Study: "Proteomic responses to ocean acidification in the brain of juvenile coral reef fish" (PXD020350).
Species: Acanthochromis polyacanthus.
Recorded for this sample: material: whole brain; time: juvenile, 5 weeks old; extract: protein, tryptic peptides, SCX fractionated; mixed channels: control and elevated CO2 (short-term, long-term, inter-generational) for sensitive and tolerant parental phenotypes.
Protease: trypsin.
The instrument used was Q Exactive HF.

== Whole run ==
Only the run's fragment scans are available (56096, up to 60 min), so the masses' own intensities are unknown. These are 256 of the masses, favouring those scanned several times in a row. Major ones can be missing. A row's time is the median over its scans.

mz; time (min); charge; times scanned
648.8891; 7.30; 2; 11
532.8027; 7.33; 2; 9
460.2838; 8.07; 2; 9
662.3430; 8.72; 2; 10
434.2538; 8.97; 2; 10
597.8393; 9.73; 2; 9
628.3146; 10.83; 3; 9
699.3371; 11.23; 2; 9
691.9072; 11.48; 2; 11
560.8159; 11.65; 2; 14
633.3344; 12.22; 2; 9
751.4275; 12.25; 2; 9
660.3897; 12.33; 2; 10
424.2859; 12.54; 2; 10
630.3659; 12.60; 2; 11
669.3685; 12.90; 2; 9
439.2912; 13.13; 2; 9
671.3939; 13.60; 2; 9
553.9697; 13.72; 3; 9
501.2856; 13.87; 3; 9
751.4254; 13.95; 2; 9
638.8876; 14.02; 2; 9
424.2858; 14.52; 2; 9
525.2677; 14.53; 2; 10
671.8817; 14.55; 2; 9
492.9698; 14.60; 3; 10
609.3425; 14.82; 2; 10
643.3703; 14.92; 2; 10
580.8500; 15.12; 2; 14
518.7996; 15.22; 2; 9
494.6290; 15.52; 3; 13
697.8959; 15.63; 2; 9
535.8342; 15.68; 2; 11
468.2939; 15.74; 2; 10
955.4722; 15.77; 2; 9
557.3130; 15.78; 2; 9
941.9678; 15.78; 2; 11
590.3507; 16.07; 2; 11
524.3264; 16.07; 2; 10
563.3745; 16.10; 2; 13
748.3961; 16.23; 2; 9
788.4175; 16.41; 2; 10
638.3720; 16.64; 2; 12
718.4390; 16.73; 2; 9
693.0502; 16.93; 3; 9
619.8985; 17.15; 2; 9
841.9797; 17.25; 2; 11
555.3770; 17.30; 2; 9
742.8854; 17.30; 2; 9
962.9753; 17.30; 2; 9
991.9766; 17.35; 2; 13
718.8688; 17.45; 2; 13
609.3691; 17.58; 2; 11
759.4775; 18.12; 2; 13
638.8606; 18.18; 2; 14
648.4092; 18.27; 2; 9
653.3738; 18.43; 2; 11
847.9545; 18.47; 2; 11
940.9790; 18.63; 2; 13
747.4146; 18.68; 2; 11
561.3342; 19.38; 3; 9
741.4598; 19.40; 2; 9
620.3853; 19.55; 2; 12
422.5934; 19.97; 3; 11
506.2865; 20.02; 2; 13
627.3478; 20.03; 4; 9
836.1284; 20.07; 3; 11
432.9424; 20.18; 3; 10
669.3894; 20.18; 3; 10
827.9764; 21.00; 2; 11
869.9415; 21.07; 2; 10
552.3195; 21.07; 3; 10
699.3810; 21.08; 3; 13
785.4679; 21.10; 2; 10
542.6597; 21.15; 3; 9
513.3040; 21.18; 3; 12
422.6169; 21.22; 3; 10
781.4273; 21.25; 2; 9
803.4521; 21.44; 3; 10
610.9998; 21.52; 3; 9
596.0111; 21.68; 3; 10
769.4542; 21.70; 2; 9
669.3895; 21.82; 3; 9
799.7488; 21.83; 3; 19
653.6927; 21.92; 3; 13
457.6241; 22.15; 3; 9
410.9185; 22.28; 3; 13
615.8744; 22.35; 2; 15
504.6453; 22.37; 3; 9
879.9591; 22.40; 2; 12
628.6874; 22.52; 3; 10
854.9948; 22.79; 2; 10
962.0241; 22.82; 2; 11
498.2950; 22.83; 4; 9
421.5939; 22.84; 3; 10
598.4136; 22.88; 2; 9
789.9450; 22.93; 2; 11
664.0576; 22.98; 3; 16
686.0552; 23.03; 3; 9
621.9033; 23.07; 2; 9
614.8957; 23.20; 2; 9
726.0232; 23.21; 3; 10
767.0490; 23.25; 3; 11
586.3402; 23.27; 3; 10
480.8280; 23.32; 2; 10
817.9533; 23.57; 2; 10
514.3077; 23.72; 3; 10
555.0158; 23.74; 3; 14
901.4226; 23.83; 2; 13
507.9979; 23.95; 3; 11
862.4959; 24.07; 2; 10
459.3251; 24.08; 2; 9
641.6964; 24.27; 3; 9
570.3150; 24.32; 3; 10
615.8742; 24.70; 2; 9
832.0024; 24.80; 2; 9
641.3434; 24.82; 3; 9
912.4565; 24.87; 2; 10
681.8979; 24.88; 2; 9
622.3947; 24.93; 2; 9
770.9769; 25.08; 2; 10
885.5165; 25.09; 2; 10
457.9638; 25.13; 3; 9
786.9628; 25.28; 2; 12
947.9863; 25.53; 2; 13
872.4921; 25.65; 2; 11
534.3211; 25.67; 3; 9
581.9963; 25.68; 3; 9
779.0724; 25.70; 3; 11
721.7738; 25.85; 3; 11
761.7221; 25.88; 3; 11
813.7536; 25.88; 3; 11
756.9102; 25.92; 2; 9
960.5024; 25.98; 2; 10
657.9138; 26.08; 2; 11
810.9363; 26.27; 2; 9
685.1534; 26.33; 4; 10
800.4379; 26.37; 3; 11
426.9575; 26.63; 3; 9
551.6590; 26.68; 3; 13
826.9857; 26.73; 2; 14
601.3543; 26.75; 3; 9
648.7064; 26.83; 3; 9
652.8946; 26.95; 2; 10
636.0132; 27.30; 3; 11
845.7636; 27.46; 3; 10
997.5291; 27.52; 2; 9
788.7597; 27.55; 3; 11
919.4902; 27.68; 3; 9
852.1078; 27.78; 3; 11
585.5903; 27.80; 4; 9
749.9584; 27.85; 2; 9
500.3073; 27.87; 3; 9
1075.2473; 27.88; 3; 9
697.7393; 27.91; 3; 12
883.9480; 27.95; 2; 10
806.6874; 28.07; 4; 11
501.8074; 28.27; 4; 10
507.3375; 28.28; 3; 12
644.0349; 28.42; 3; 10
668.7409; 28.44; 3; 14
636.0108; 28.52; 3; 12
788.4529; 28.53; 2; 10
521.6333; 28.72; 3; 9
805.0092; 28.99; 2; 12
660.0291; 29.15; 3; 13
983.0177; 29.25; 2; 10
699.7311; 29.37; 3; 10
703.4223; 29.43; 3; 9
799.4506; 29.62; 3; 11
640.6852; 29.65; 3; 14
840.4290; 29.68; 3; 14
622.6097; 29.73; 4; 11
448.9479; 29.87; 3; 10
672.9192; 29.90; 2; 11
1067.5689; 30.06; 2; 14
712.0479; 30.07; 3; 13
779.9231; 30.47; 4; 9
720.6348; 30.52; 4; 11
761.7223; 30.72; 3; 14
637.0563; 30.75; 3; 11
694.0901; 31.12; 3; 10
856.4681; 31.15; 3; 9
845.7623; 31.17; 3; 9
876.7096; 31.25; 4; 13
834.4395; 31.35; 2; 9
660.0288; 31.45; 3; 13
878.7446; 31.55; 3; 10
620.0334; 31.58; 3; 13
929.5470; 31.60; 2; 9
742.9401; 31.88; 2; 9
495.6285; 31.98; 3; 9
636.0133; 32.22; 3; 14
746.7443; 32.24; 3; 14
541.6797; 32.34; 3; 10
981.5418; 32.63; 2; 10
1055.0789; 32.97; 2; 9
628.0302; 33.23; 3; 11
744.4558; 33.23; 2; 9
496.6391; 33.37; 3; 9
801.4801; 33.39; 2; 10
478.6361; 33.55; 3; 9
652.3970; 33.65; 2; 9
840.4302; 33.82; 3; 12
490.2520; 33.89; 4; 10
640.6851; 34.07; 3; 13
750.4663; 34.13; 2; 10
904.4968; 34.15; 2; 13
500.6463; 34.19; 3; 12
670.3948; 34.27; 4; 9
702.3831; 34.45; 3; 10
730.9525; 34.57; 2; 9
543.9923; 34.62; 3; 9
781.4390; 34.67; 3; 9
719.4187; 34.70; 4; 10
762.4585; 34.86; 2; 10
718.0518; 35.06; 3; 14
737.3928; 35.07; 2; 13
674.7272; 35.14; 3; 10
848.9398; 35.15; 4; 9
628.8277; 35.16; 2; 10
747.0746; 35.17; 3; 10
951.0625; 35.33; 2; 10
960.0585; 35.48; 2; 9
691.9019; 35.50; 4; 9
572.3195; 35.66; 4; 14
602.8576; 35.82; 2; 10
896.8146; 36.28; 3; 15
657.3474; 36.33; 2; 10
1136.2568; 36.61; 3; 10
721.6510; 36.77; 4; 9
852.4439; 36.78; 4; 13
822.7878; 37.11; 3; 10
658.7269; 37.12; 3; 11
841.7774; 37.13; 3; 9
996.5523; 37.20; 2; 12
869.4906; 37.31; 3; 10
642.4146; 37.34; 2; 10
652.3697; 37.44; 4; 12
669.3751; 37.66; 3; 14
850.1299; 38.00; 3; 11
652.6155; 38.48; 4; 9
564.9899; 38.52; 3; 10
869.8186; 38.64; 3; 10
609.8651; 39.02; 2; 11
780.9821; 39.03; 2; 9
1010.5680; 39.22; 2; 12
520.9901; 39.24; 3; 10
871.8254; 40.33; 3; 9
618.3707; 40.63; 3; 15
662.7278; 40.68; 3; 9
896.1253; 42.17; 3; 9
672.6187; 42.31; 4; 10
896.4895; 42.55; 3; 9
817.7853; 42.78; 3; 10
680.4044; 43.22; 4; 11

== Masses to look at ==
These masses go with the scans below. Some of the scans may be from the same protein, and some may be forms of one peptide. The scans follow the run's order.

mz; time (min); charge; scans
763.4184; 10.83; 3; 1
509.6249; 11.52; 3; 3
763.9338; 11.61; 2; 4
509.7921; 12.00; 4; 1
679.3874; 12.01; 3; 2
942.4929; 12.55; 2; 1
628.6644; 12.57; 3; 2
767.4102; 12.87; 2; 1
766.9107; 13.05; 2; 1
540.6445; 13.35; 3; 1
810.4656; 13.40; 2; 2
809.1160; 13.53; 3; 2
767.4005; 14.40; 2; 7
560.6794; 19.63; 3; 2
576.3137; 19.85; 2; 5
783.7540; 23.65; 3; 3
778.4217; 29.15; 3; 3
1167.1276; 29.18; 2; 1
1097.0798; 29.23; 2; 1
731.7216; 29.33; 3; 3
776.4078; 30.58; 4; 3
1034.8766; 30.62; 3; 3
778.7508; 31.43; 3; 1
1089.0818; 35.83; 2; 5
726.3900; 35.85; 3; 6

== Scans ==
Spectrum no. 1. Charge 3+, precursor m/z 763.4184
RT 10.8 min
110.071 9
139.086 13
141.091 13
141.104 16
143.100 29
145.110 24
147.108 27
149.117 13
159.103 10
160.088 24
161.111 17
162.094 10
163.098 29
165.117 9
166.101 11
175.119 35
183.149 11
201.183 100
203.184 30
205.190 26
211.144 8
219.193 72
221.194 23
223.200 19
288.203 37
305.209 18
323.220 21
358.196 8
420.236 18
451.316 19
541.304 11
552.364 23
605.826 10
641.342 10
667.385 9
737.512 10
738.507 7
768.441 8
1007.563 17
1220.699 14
Peak assignments: 451.32 y1; 552.36 y2; 667.39 y3; 768.44 y4; 1007.56 y7; 420.24 b1; 541.30 b4++; 605.83 b5++; 641.34 b6++; 305.21 cleaved tag
Candidate sequences:
#1 (+304.21)-DNK(+304.21)DEAPAATDTK(+304.21), probability 99%

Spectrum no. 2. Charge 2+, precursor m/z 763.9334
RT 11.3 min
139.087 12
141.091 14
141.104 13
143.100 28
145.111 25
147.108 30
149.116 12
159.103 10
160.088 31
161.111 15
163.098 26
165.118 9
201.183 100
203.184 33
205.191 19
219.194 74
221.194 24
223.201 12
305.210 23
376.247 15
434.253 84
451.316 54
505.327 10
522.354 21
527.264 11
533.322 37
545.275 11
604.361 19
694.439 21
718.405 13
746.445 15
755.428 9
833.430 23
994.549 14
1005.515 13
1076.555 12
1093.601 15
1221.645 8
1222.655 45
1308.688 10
Peak assignments: 451.32 y1; 522.35 y2; 694.44 y4; 994.55 y7; 1093.60 y8; 434.25 b1; 533.32 b2; 604.36 b3; 718.41 b4; 833.43 b5; 1005.52 b7; 1076.56 b8; 505.33 a2; 755.43 precursor-NH3++; 305.21 cleaved tag
Candidate sequences:
#1 (+304.21)-EVANDTAAK(+304.21), probability 99%

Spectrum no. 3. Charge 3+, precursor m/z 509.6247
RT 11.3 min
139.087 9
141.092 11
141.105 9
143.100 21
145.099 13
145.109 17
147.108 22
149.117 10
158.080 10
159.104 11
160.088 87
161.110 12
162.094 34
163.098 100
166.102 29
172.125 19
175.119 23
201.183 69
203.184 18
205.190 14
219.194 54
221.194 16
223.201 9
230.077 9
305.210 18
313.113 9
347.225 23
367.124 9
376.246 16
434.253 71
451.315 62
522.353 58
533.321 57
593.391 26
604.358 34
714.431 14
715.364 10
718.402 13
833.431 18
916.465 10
The same neutral mass as scan 2, in a different charge state and at about the same time. Recurring here: scan 2's b1, b2, b3, b4, b5, y1 and y2.
Peak assignments: 451.32 y1; 522.35 y2; 593.39 y3; 434.25 b1; 533.32 b2; 604.36 b3; 718.40 b4; 833.43 b5; 916.47 b6-H2O; 305.21 cleaved tag
Candidate sequences:
#1 (+304.21)-EVANDTAAK(+304.21), probability 99%

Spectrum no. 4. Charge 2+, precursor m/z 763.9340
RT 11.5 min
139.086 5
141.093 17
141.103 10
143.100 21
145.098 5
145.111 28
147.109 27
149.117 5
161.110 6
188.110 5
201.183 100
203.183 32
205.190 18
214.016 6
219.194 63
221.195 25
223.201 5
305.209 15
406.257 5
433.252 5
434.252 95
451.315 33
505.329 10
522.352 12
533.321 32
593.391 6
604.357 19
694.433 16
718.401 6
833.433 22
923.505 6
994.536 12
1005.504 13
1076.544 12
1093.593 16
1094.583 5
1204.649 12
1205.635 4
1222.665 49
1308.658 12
Same neutral mass as scan 3, at another charge and at about the same time. Shared peaks include that scan's b1, b2, b3, b4, b5, y1, y2 and y3.
Peak assignments: 451.32 y1; 522.35 y2; 593.39 y3; 694.43 y4; 923.51 y6; 994.54 y7; 434.25 b1; 533.32 b2; 604.36 b3; 718.40 b4; 833.43 b5; 1005.50 b7; 1076.54 b8; 406.26 a1; 505.33 a2; 305.21 cleaved tag
Candidate sequences:
#1 (+304.21)-EVANDTAAK(+304.21), probability 99%

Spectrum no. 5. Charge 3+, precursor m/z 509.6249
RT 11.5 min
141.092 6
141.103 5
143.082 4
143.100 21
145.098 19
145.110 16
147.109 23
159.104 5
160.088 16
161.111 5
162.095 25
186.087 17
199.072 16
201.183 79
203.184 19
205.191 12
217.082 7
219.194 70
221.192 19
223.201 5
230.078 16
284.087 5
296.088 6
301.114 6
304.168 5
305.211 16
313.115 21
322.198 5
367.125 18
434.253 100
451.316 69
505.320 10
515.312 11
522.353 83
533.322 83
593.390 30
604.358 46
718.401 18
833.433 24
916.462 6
The same neutral mass as scan 4, at another charge and at about the same time. The peaks in common include that scan's b1, b2, b3, b4, b5, y1, y2 and y3.
Peak assignments: 451.32 y1; 522.35 y2; 593.39 y3; 434.25 b1; 533.32 b2; 604.36 b3; 718.40 b4; 833.43 b5; 515.31 b2-H2O; 916.46 b6-H2O; 143.08 AA internal; 186.09 AN internal; 199.07 DT-H2O internal; 217.08 DT internal; 230.08 ND internal; 301.11 AND internal; 305.21 cleaved tag
Candidate sequences:
#1 (+304.21)-EVANDTAAK(+304.21), probability 99%

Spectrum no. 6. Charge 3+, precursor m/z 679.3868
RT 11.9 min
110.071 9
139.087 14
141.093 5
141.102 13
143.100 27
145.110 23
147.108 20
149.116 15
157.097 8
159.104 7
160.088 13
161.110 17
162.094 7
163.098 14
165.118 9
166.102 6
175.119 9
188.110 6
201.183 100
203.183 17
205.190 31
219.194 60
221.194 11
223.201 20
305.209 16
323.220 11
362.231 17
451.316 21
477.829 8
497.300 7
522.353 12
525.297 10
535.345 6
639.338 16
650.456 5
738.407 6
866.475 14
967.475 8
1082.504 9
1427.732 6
Peak assignments: 451.32 y1; 522.35 y2; 477.83 y3++; 535.35 y4++; 362.23 b1; 525.30 b2; 639.34 b3; 738.41 b4; 967.48 b6; 1082.50 b7; 497.30 a2; 305.21 cleaved tag
Candidate sequences:
#1 (+304.21)-GYNVNDDK(+304.21)AK(+304.21), probability 99%

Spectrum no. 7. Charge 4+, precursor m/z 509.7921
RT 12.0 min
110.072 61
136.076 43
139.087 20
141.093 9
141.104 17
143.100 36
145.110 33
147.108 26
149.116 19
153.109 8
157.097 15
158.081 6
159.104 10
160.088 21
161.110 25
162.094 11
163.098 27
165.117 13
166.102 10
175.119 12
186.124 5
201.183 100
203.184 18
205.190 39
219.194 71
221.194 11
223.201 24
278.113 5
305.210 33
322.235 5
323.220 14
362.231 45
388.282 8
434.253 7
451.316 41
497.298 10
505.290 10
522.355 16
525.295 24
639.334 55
Same neutral mass as scan 6, at another charge and at about the same time. The peaks in common include that scan's b1, b2, b3, y1 and y2.
Peak assignments: 451.32 y1; 522.36 y2; 362.23 b1; 525.30 b2; 639.33 b3; 497.30 a2; 505.29 precursor-H2O++++; 136.08 Imm-Y; 305.21 cleaved tag
Candidate sequences:
#1 (+304.21)-GYNVNDDK(+304.21)AK(+304.21), probability 99%

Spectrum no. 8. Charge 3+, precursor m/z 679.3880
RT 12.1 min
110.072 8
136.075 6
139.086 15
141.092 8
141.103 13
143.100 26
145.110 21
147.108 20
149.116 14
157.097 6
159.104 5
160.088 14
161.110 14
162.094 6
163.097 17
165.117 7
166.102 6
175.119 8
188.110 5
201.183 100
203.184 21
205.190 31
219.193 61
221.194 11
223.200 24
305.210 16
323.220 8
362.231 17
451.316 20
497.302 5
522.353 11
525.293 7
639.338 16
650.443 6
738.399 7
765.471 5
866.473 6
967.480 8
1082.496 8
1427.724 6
The same neutral mass as scan 7, at another charge and at about the same time. Recurring here: scan 7's b1, b2, b3, y1 and y2.
Peak assignments: 451.32 y1; 522.35 y2; 362.23 b1; 525.29 b2; 639.34 b3; 738.40 b4; 967.48 b6; 1082.50 b7; 497.30 a2; 136.08 Imm-Y; 305.21 cleaved tag
Candidate sequences:
#1 (+304.21)-GYNVNDDK(+304.21)AK(+304.21), probability 99%

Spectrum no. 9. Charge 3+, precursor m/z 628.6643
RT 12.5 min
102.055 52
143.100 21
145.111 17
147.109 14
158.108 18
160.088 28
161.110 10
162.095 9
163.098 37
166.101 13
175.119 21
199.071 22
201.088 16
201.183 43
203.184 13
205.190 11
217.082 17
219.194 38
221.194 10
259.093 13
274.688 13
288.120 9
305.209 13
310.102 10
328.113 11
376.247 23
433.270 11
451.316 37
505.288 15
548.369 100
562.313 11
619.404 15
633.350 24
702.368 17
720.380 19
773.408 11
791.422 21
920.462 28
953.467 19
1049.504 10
Peak assignments: 451.32 y1; 548.37 y2; 274.69 y2++; 619.40 y3; 376.25 b1; 505.29 b2; 562.31 b3; 633.35 b4; 720.38 b5; 791.42 b6; 920.46 b7; 1049.50 b8; 702.37 b5-H2O; 773.41 b6-H2O; 199.07 ES-H2O internal; 201.09 AE internal; 217.08 ES internal; 259.09 EE internal; 288.12 SAE internal; 102.06 Imm-E; 305.21 cleaved tag
Candidate sequences:
#1 (+304.21)-AEGASAEESEAPK(+304.21), probability 99%

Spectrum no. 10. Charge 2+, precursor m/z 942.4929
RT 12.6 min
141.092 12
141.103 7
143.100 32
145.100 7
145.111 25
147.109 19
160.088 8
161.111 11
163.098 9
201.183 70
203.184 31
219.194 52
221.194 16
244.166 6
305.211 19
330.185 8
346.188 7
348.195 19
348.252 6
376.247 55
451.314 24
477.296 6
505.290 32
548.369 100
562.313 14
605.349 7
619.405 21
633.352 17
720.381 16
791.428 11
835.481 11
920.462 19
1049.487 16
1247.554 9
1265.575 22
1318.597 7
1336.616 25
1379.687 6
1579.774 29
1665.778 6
Same neutral mass as scan 9, at another charge and at about the same time. Shared peaks include scan 9's b4, b5, b6, b7, b8, y1, y2 and y3.
Peak assignments: 451.31 y1; 548.37 y2; 619.41 y3; 835.48 y5; 1379.69 y11; 376.25 b1; 505.29 b2; 562.31 b3; 633.35 b4; 720.38 b5; 791.43 b6; 920.46 b7; 1049.49 b8; 1265.58 b10; 1336.62 b11; 1247.55 b10-H2O; 1318.60 b11-H2O; 348.25 a1; 477.30 a2; 305.21 cleaved tag
Candidate sequences:
#1 (+304.21)-AEGASAEESEAPK(+304.21), probability 99%

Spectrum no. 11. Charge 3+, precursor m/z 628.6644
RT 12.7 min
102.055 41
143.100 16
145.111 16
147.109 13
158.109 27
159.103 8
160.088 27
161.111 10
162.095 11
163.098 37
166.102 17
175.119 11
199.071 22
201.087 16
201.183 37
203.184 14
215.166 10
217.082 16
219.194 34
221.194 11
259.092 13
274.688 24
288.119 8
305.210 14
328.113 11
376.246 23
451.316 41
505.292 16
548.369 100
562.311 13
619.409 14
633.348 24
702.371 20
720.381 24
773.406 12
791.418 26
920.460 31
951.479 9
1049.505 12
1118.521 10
The same neutral mass as scan 10, at another charge and at about the same time. The peaks in common include that scan's b4, b5, b6, b7, b8, y1, y2 and y3.
Peak assignments: 451.32 y1; 548.37 y2; 274.69 y2++; 619.41 y3; 376.25 b1; 505.29 b2; 562.31 b3; 633.35 b4; 720.38 b5; 791.42 b6; 920.46 b7; 1049.51 b8; 702.37 b5-H2O; 773.41 b6-H2O; 1118.52 b9-H2O; 199.07 ES-H2O internal; 201.09 AE internal; 217.08 ES internal; 259.09 EE internal; 288.12 SAE internal; 102.06 Imm-E; 305.21 cleaved tag
Candidate sequences:
#1 (+304.21)-AEGASAEESEAPK(+304.21), probability 99%

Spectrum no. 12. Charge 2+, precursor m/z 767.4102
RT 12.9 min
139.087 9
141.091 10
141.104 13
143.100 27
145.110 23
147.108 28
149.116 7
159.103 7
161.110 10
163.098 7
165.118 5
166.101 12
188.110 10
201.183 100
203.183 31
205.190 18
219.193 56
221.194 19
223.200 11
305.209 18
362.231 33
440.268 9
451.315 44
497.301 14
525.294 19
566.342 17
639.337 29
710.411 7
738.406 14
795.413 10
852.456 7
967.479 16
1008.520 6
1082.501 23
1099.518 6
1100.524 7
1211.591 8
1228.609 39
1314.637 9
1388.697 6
Peak assignments: 451.32 y1; 566.34 y2; 795.41 y4; 1008.52 y6; 362.23 b1; 525.29 b2; 639.34 b3; 738.41 b4; 852.46 b5; 967.48 b6; 1082.50 b7; 497.30 a2; 710.41 a4; 305.21 cleaved tag
Candidate sequences:
#1 (+304.21)-GYNVNDDK(+304.21) via the M+1 peak, probability 99%

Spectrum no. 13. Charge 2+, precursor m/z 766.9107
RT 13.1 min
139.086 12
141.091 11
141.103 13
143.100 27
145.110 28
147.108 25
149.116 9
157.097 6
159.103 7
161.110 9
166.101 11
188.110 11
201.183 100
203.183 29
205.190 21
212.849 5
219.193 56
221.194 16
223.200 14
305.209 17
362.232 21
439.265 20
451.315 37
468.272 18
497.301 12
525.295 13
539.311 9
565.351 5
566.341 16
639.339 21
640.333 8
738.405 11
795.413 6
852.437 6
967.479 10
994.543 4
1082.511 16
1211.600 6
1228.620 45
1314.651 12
Relative to scan 6, the neutral mass is about 503.33 Da lighter. Recurring here: that scan's b1, b2, b3, b4, b6, b7 and y1.
Peak assignments: 451.32 y1; 566.34 y2; 795.41 y4; 362.23 b1; 525.30 b2; 639.34 b3; 738.41 b4; 852.44 b5; 967.48 b6; 1082.51 b7; 497.30 a2; 305.21 cleaved tag
Candidate sequences:
#1 (+304.21)-GYNVNDDK(+304.21), probability 99%

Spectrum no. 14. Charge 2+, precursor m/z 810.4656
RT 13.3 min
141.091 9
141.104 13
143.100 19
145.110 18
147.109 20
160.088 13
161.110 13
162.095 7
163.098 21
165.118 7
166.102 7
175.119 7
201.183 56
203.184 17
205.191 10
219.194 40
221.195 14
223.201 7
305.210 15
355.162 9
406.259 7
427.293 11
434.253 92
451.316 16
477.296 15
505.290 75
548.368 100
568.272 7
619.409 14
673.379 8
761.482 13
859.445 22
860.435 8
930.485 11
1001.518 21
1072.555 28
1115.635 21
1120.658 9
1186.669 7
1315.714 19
Peak assignments: 451.32 y1; 548.37 y2; 619.41 y3; 761.48 y5; 1115.64 y9; 1186.67 y10; 434.25 b1; 505.29 b2; 673.38 b4; 859.45 b6; 930.49 b7; 1001.52 b8; 1072.56 b9; 406.26 a1; 477.30 a2; 355.16 PAAD internal; 305.21 cleaved tag
Candidate sequences:
#1 (+304.21)-EAPAADAAAPK(+304.21), probability 99%

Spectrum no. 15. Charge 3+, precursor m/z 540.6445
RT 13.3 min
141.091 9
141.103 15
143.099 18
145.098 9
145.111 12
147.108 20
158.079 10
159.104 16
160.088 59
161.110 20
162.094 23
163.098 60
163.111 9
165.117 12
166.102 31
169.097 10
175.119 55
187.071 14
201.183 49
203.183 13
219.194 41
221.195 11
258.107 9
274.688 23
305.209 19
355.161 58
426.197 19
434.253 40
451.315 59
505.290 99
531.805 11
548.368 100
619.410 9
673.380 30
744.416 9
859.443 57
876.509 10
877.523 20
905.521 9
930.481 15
Same neutral mass as scan 14, at another charge and at about the same time. Recurring here: scan 14's b1, b2, b4, b6, b7, y1, y2 and y3.
Peak assignments: 451.32 y1; 548.37 y2; 274.69 y2++; 619.41 y3; 876.51 y6; 434.25 b1; 505.29 b2; 673.38 b4; 744.42 b5; 859.44 b6; 930.48 b7; 141.10 AP-CO internal; 169.10 AP internal; 187.07 AD internal; 258.11 AAD internal; 355.16 PAAD internal; 426.20 PAADA internal; 305.21 cleaved tag
Candidate sequences:
#1 (+304.21)-EAPAADAAAPK(+304.21), probability 99%

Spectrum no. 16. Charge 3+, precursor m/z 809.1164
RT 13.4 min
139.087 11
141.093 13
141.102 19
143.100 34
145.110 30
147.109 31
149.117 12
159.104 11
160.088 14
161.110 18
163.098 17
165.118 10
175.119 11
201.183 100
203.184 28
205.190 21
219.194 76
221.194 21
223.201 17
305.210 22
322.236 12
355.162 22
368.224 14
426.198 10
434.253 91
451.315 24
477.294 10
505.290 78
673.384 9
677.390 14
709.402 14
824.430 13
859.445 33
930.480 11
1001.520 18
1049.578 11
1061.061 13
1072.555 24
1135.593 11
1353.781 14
Against scan 14, this peptide measures about 805.41 Da heavier. Shared peaks include that scan's b1, b2, b4, b6, b7, b8, b9 and y1. Shifted by that mass: that scan's y2 to 1353.78 (y6 here).
Peak assignments: 451.32 y1; 709.40 y3; 824.43 y4; 1353.78 y6; 677.39 y6++; 434.25 b1; 505.29 b2; 673.38 b4; 859.45 b6; 930.48 b7; 1001.52 b8; 1072.56 b9; 477.29 a2; 355.16 PAAD internal; 426.20 PAADA internal; 305.21 cleaved tag
Candidate sequences:
#1 (+304.21)-EAPAADAAAPK(+304.21)DEEK(+304.21), probability 99%

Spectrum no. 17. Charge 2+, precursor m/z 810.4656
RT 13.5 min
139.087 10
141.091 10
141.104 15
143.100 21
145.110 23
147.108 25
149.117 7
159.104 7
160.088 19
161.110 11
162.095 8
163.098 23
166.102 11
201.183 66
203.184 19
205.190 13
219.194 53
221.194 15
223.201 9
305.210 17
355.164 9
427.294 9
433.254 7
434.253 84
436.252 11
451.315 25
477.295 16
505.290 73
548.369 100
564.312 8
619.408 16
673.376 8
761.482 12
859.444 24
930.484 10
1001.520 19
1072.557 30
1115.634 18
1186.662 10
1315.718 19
Same precursor as scan 14 and at about the same time. Recurring here: scan 14's b8, b9, y1, y2, y3, y5, y9 and y10.
Peak assignments: 451.32 y1; 548.37 y2; 619.41 y3; 761.48 y5; 1115.63 y9; 1186.66 y10; 434.25 b1; 505.29 b2; 673.38 b4; 859.44 b6; 930.48 b7; 1001.52 b8; 1072.56 b9; 477.30 a2; 305.21 cleaved tag
Candidate sequences:
#1 (+304.21)-EAPAADAAAPK(+304.21), probability 99%

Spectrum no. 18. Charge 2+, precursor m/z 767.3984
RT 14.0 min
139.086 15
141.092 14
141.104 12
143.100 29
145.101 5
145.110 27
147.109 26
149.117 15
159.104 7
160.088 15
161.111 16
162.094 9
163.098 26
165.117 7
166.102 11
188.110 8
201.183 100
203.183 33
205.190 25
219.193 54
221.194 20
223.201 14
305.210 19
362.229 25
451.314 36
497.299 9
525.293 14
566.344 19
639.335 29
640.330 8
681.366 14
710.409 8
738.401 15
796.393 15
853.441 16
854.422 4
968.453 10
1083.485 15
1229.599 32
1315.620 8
Against scan 13, this peptide measures about 0.98 Da heavier. Shared peaks include that scan's b1, b2, b3, b4, y1 and y2. Shifted by that mass: that scan's b6 to 968.45, b7 to 1083.49, y4 to 796.39.
Peak assignments: 451.31 y1; 566.34 y2; 681.37 y3; 796.39 y4; 362.23 b1; 525.29 b2; 639.34 b3; 738.40 b4; 968.45 b6; 1083.49 b7; 497.30 a2; 710.41 a4; 305.21 cleaved tag
Candidate sequences:
#1 (+304.21)-GYNVN(+0.98)DDK(+304.21), probability 99%

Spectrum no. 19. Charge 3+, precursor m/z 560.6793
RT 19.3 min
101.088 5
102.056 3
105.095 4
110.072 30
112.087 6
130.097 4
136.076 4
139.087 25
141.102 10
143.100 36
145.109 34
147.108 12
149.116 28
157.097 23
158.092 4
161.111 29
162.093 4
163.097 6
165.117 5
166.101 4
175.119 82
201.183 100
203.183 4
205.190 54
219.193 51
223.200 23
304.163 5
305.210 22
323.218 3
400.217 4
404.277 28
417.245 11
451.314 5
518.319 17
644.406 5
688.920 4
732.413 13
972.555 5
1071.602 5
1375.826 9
Peak assignments: 175.12 y1; 304.16 y2; 417.25 y3; 404.28 b1; 518.32 b2; 732.41 b4; 158.09 y1-NH3; 400.22 y3-NH3; 102.06 Imm-E; 112.09 Imm-R-NH3; 305.21 cleaved tag
Candidate sequences:
#1 (+304.21)-VNVDK(+304.21)VLER, probability 99%

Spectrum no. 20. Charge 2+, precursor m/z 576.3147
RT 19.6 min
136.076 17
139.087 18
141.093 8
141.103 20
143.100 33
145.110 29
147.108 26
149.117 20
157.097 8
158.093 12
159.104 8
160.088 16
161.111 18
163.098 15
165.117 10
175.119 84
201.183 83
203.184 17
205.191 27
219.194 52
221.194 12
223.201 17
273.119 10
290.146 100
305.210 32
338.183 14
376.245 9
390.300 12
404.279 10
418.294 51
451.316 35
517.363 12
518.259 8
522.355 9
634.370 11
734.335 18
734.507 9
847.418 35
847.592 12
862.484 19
Peak assignments: 175.12 y1; 290.15 y2; 518.26 y4; 734.34 y6; 418.29 b1; 634.37 b3; 862.48 b5; 158.09 y1-NH3; 273.12 y2-NH3; 390.30 a1; 305.21 cleaved tag
Candidate sequences:
#1 (+304.21)-LSELDDR, probability 95%

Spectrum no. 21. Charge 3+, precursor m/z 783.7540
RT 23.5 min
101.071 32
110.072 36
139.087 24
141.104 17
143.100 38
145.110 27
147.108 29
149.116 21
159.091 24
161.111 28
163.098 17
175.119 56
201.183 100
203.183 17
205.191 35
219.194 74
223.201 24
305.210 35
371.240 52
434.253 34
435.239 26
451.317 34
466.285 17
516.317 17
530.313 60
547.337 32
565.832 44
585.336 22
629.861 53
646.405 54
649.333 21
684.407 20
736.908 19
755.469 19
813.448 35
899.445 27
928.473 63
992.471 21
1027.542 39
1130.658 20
Peak assignments: 175.12 y1; 435.24 y3; 649.33 y5; 992.47 y8; 466.29 b5++; 530.31 b6++; 1130.66 b7; 565.83 b7++; 629.86 b8++; 736.91 b10++; 371.24 y3-CH4SO; 585.34 y5-CH4SO; 684.41 y6-CH4SO; 813.45 y7-CH4SO; 928.47 y8-CH4SO; 1027.54 y9-CH4SO; 101.07 Imm-Q; 305.21 cleaved tag
Candidate sequences:
#1 (+304.21)-RLQQTQAQVDEVVDIM(+15.99)R, probability 99%

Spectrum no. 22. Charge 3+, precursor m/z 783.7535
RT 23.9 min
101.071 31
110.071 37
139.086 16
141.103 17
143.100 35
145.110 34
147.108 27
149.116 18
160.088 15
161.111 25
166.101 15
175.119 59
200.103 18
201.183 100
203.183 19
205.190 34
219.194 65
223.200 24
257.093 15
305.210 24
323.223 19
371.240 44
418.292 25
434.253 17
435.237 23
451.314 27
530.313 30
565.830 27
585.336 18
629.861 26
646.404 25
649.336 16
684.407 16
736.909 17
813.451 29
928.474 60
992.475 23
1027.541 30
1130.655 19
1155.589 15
The same precursor as scan 21 and at about the same time. Recurring here: that scan's b7, b7++, b8++, b10++, y1, y3, y5 and y8.
Peak assignments: 175.12 y1; 435.24 y3; 649.34 y5; 992.48 y8; 530.31 b6++; 1130.66 b7; 565.83 b7++; 629.86 b8++; 736.91 b10++; 371.24 y3-CH4SO; 585.34 y5-CH4SO; 684.41 y6-CH4SO; 928.47 y8-CH4SO; 1027.54 y9-CH4SO; 101.07 Imm-Q; 305.21 cleaved tag
Candidate sequences:
#1 (+304.21)-RLQQTQAQVDEVVDIM(+15.99)R, probability 99%

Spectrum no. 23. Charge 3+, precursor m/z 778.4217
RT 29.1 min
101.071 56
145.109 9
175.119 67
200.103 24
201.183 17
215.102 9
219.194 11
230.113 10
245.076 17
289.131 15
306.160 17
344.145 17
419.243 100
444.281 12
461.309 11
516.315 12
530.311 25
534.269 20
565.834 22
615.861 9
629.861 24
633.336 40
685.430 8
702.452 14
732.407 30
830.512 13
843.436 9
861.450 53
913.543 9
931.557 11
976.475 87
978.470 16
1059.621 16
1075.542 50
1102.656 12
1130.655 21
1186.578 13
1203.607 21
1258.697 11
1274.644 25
Compared with scan 22, this peptide measures about 16.00 Da lighter. The peaks in common include that scan's b6++, b7, b7++, b8++ and y1. Moved by the same mass: that scan's y3 to 419.24, y5 to 633.34, y8 to 976.48.
Peak assignments: 175.12 y1; 306.16 y2; 419.24 y3; 534.27 y4; 633.34 y5; 732.41 y6; 861.45 y7; 976.48 y8; 1075.54 y9; 1203.61 y10; 1274.64 y11; 461.31 b1; 702.45 b3; 830.51 b4; 931.56 b5; 1059.62 b6; 530.31 b6++; 1130.66 b7; 565.83 b7++; 629.86 b8++; 289.13 y2-NH3; 843.44 y7-H2O; 1186.58 y10-NH3; 685.43 b3-NH3; 913.54 b5-H2O; 1102.66 a7; 200.10 QA internal; 215.10 VD internal; 230.11 QT internal; 245.08 DE internal; 344.15 VDE internal; 101.07 Imm-Q
Candidate sequences:
#1 (+304.21)-RLQQTQAQVDEVVDIMR, probability 99%

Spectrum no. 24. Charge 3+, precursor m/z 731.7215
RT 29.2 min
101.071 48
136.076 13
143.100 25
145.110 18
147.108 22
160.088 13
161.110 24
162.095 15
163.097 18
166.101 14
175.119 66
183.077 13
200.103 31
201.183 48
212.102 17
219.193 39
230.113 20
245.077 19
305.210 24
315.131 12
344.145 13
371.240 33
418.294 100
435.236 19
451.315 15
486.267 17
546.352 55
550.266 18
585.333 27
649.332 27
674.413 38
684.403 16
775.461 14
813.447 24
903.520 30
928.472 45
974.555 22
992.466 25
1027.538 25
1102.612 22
Relative to scan 22, the neutral mass is about 156.10 Da lighter. The peaks in common include scan 22's y1, y3, y5 and y8. Moved by the same mass: scan 22's b7 to 974.56 (b6 here).
Peak assignments: 175.12 y1; 435.24 y3; 550.27 y4; 649.33 y5; 992.47 y8; 418.29 b1; 546.35 b2; 674.41 b3; 775.46 b4; 903.52 b5; 974.56 b6; 1102.61 b7; 371.24 y3-CH4SO; 486.27 y4-CH4SO; 585.33 y5-CH4SO; 684.40 y6-CH4SO; 813.45 y7-CH4SO; 928.47 y8-CH4SO; 1027.54 y9-CH4SO; 200.10 QA internal; 212.10 QT-H2O internal; 230.11 QT internal; 245.08 DE internal; 344.15 VDE internal; 101.07 Imm-Q; 305.21 cleaved tag
Candidate sequences:
#1 (+304.21)-LQQTQAQVDEVVDIM(+15.99)R, probability 99%

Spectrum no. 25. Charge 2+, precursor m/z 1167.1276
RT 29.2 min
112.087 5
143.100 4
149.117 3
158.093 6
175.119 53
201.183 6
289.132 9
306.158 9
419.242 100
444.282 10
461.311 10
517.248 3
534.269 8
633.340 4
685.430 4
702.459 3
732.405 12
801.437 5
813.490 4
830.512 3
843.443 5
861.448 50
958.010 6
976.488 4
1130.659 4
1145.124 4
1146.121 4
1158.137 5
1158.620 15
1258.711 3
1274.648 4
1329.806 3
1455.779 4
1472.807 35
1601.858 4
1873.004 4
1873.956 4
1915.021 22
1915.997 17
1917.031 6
Same neutral mass as scan 23, at another charge and at about the same time. Recurring here: that scan's y2, y3, y4, y5, y6, y7, y8 and y11.
Peak assignments: 175.12 y1; 306.16 y2; 419.24 y3; 534.27 y4; 633.34 y5; 732.41 y6; 861.45 y7; 976.49 y8; 1274.65 y11; 461.31 b1; 702.46 b3; 830.51 b4; 1130.66 b7; 1258.71 b8; 1472.81 b10; 1601.86 b11; 801.44 b11++; 1915.02 b14; 958.01 b14++; 158.09 y1-NH3; 289.13 y2-NH3; 517.25 y4-NH3; 843.44 y7-H2O; 685.43 b3-NH3; 813.49 b4-NH3; 1455.78 b10-NH3; 1158.14 precursor-H2O++; 1158.62 precursor-NH3++; 112.09 Imm-R-NH3
Candidate sequences:
#1 (+304.21)-RLQQTQAQVDEVVDIMR, probability 99%

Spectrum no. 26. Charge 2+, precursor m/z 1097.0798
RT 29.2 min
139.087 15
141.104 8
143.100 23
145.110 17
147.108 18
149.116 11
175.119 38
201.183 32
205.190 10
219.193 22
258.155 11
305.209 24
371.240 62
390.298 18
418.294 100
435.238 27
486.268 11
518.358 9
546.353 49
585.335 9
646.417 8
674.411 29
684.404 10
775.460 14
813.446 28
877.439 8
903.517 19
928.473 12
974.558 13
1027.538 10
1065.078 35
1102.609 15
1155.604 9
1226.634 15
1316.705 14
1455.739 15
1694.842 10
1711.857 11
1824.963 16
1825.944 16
The same neutral mass as scan 24, in a different charge state and at about the same time. The peaks in common include scan 24's b2, b3, b4, b5, b6, b7, y1 and y3.
Peak assignments: 175.12 y1; 435.24 y3; 877.44 y7; 418.29 b1; 546.35 b2; 674.41 b3; 775.46 b4; 903.52 b5; 974.56 b6; 1102.61 b7; 1316.71 b9; 258.16 y2-CH4SO; 371.24 y3-CH4SO; 486.27 y4-CH4SO; 585.34 y5-CH4SO; 684.40 y6-CH4SO; 813.45 y7-CH4SO; 928.47 y8-CH4SO; 1027.54 y9-CH4SO; 1226.63 y11-CH4SO; 1455.74 y13-CH4SO; 1711.86 y15-CH4SO; 390.30 a1; 518.36 a2; 646.42 a3; 1065.08 precursor-CH4SO++; 305.21 cleaved tag
Candidate sequences:
#1 (+304.21)-LQQTQAQVDEVVDIM(+15.99)R, probability 99%

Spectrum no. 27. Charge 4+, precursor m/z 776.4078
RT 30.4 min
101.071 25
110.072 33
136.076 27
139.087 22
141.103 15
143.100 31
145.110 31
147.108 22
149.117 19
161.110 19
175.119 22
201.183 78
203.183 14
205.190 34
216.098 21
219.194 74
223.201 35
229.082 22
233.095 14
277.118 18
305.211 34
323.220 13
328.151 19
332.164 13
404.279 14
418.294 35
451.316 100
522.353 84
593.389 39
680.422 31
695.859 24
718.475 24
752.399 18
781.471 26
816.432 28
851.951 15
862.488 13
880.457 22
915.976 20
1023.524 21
Peak assignments: 451.32 y1; 522.35 y2; 593.39 y3; 680.42 y4; 781.47 y5; 418.29 b1; 862.49 b5; 695.86 b10++; 752.40 b11++; 816.43 b12++; 851.95 b13++; 880.46 b14++; 915.98 b15++; 1023.52 b17++; 216.10 SQ internal; 277.12 FE internal; 101.07 Imm-Q; 305.21 cleaved tag
Candidate sequences:
#1 (+304.21)-LSELDDRADALQAGASQFETSAAK(+304.21), probability 99%

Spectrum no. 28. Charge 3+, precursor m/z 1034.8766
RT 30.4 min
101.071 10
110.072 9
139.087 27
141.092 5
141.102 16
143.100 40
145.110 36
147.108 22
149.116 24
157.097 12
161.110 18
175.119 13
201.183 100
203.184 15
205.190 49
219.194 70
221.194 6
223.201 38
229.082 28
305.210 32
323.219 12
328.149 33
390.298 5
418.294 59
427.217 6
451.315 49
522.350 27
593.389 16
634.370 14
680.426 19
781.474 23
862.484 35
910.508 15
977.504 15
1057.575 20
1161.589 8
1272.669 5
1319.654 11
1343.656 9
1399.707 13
Same neutral mass as scan 27, in a different charge state and at about the same time. Shared peaks include scan 27's b1, b5, y1, y2, y3, y4 and y5.
Peak assignments: 451.32 y1; 522.35 y2; 593.39 y3; 680.43 y4; 781.47 y5; 910.51 y6; 1057.58 y7; 1272.67 y9; 418.29 b1; 634.37 b3; 862.48 b5; 977.50 b6; 1319.65 b9; 1161.59 b19++; 390.30 a1; 101.07 Imm-Q; 305.21 cleaved tag
Candidate sequences:
#1 (+304.21)-LSELDDRADALQAGASQFETSAAK(+304.21), probability 99%

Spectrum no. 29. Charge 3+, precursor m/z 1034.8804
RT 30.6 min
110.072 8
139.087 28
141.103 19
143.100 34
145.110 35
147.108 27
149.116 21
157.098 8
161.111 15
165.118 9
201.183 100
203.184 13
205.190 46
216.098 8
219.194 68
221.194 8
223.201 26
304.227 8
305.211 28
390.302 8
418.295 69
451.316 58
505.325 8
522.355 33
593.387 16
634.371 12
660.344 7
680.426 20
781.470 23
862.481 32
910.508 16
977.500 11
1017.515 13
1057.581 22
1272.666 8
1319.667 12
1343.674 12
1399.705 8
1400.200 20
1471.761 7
The same precursor as scan 28 and at about the same time. Recurring here: that scan's y1, y2, y3, y4, y5, y6, y7 and y9.
Peak assignments: 451.32 y1; 522.36 y2; 593.39 y3; 680.43 y4; 781.47 y5; 910.51 y6; 1057.58 y7; 1272.67 y9; 1471.76 y12; 418.30 b1; 505.33 b2; 634.37 b3; 862.48 b5; 977.50 b6; 1319.67 b9; 660.34 b9++; 390.30 a1; 216.10 GAS internal; 305.21 cleaved tag
Candidate sequences:
#1 (+304.21)-LSELDDRADALQAGASQFETSAAK(+304.21), probability 99%

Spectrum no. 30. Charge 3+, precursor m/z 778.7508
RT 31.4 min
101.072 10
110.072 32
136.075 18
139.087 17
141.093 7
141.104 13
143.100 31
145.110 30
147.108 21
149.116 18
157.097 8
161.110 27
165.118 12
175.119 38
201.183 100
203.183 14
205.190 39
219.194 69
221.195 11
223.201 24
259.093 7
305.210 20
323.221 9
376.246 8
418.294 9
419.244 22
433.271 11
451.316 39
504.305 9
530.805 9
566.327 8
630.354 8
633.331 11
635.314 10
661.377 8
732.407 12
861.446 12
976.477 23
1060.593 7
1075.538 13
Peak assignments: 175.12 y1; 419.24 y3; 633.33 y5; 732.41 y6; 861.45 y7; 976.48 y8; 1075.54 y9; 1060.59 b6; 530.81 b6++; 566.33 b7++; 630.35 b8++; 101.07 Imm-Q
Candidate sequences:
#1 (+304.21)-RLQQTQ(+0.98)AQVDEVVDIMR, probability 35%
#2 (+304.21)-RLQ(+0.98)QTQAQVDEVVDIMR, probability 30%
#3 (+304.21)-RLQQ(+0.98)TQAQVDEVVDIMR, probability 25%

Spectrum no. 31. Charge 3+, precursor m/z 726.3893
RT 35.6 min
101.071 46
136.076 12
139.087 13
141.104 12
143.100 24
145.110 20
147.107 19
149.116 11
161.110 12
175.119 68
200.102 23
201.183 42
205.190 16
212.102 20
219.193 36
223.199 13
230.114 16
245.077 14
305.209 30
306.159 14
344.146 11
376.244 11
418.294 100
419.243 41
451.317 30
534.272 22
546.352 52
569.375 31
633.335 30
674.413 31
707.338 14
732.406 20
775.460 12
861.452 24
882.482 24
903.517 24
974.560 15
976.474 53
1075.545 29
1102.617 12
Against scan 24, this peptide measures about 16.00 Da lighter. Recurring here: that scan's b1, b2, b3, b4, b5, b6, b7 and y1. Shifted by that mass: scan 24's y3 to 419.24, y4 to 534.27, y5 to 633.34, y8 to 976.47.
Peak assignments: 175.12 y1; 306.16 y2; 419.24 y3; 534.27 y4; 633.34 y5; 732.41 y6; 861.45 y7; 976.47 y8; 1075.55 y9; 418.29 b1; 546.35 b2; 674.41 b3; 775.46 b4; 903.52 b5; 974.56 b6; 1102.62 b7; 200.10 QA internal; 212.10 QT-H2O internal; 230.11 QT internal; 245.08 DE internal; 344.15 VDE internal; 101.07 Imm-Q; 305.21 cleaved tag
Candidate sequences:
#1 (+304.21)-LQQTQAQVDEVVDIMR, probability 99%

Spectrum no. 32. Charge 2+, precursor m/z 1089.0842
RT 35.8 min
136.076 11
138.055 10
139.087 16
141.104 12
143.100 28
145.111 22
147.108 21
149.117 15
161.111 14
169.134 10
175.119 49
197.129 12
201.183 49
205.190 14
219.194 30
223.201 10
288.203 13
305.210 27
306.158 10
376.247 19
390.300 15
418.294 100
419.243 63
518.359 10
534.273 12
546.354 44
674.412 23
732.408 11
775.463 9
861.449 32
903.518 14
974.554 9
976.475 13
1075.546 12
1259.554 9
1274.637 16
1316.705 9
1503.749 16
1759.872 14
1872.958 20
Same neutral mass as scan 31, at another charge and at about the same time. Recurring here: scan 31's y1, y2, y3, y4, y6, y7, y8 and y9.
Peak assignments: 175.12 y1; 306.16 y2; 419.24 y3; 534.27 y4; 732.41 y6; 861.45 y7; 976.48 y8; 1075.55 y9; 1274.64 y11; 1503.75 y13; 1759.87 y15; 418.29 b1; 546.35 b2; 674.41 b3; 775.46 b4; 903.52 b5; 974.55 b6; 1316.71 b9; 390.30 a1; 518.36 a2; 305.21 cleaved tag
Candidate sequences:
#1 (+304.21)-LQQTQAQVDEVVDIMR, probability 99%

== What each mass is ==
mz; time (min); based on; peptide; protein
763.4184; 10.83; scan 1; (+304.21)-DNK(+304.21)DEAPAATDTK(+304.21); Brain abundant membrane attached signal protein 1 (A0A3Q1H150)
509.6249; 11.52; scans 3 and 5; (+304.21)-EVANDTAAK(+304.21); Brain abundant membrane attached signal protein 1 (A0A3Q1H150)
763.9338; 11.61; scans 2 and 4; (+304.21)-EVANDTAAK(+304.21); Brain abundant membrane attached signal protein 1 (A0A3Q1H150)
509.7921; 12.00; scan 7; (+304.21)-GYNVNDDK(+304.21)AK(+304.21); Brain abundant membrane attached signal protein 1 (A0A3Q1H150)
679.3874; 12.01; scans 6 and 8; (+304.21)-GYNVNDDK(+304.21)AK(+304.21); Brain abundant membrane attached signal protein 1 (A0A3Q1H150)
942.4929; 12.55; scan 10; (+304.21)-AEGASAEESEAPK(+304.21); Brain abundant membrane attached signal protein 1 (A0A3Q1H150)
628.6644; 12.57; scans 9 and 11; (+304.21)-AEGASAEESEAPK(+304.21); Brain abundant membrane attached signal protein 1 (A0A3Q1H150)
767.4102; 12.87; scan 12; (+304.21)-GYNVNDDK(+304.21) via the M+1 peak; Brain abundant membrane attached signal protein 1 (A0A3Q1H150)
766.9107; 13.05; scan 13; (+304.21)-GYNVNDDK(+304.21); Brain abundant membrane attached signal protein 1 (A0A3Q1H150)
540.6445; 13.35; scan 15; (+304.21)-EAPAADAAAPK(+304.21); Brain abundant membrane attached signal protein 1 (A0A3Q1H150)
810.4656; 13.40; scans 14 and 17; (+304.21)-EAPAADAAAPK(+304.21); Brain abundant membrane attached signal protein 1 (A0A3Q1H150)
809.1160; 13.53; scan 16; (+304.21)-EAPAADAAAPK(+304.21)DEEK(+304.21); Brain abundant membrane attached signal protein 1 (A0A3Q1H150)
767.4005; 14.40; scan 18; (+304.21)-GYNVN(+0.98)DDK(+304.21); Brain abundant membrane attached signal protein 1 (A0A3Q1H150)
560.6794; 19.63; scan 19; (+304.21)-VNVDK(+304.21)VLER; Vesicle-associated membrane protein 2 (A0A3Q1G3X7)
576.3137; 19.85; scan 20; (+304.21)-LSELDDR; Vesicle-associated membrane protein 2 (A0A3Q1G3X7)
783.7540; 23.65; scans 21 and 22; (+304.21)-RLQQTQAQVDEVVDIM(+15.99)R; Vesicle-associated membrane protein 2 (A0A3Q1G3X7)
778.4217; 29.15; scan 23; (+304.21)-RLQQTQAQVDEVVDIMR; Vesicle-associated membrane protein 2 (A0A3Q1G3X7)
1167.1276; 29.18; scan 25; (+304.21)-RLQQTQAQVDEVVDIMR; Vesicle-associated membrane protein 2 (A0A3Q1G3X7)
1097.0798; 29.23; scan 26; (+304.21)-LQQTQAQVDEVVDIM(+15.99)R; Vesicle-associated membrane protein 2 (A0A3Q1G3X7)
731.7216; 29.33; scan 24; (+304.21)-LQQTQAQVDEVVDIM(+15.99)R; Vesicle-associated membrane protein 2 (A0A3Q1G3X7)
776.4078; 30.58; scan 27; (+304.21)-LSELDDRADALQAGASQFETSAAK(+304.21); Vesicle-associated membrane protein 2 (A0A3Q1G3X7)
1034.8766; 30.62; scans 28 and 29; (+304.21)-LSELDDRADALQAGASQFETSAAK(+304.21); Vesicle-associated membrane protein 2 (A0A3Q1G3X7)
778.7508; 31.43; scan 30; (+304.21)-RLQQTQ(+0.98)AQVDEVVDIMR (site uncertain); Vesicle-associated membrane protein 2 (A0A3Q1G3X7)
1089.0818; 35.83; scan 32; (+304.21)-LQQTQAQVDEVVDIMR; Vesicle-associated membrane protein 2 (A0A3Q1G3X7)
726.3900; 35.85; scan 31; (+304.21)-LQQTQAQVDEVVDIMR; Vesicle-associated membrane protein 2 (A0A3Q1G3X7)

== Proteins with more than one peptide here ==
- Scans 1, 2, 3, 4, 5, 6, 7, 8, 9, 10, 11, 12, 13, 14, 15, 16, 17 and 18: 7 peptides of Brain abundant membrane attached signal protein 1 (A0A3Q1H150). These scans cover residues 11-20 and 26-75 of its 209 residues.
- Scans 19, 20, 21, 22, 23, 24, 25, 26, 27, 28, 29, 30, 31 and 32: 5 peptides of Vesicle-associated membrane protein 2 (A0A3Q1G3X7). These scans cover residues 24-49 and 53-76 of its 109 residues.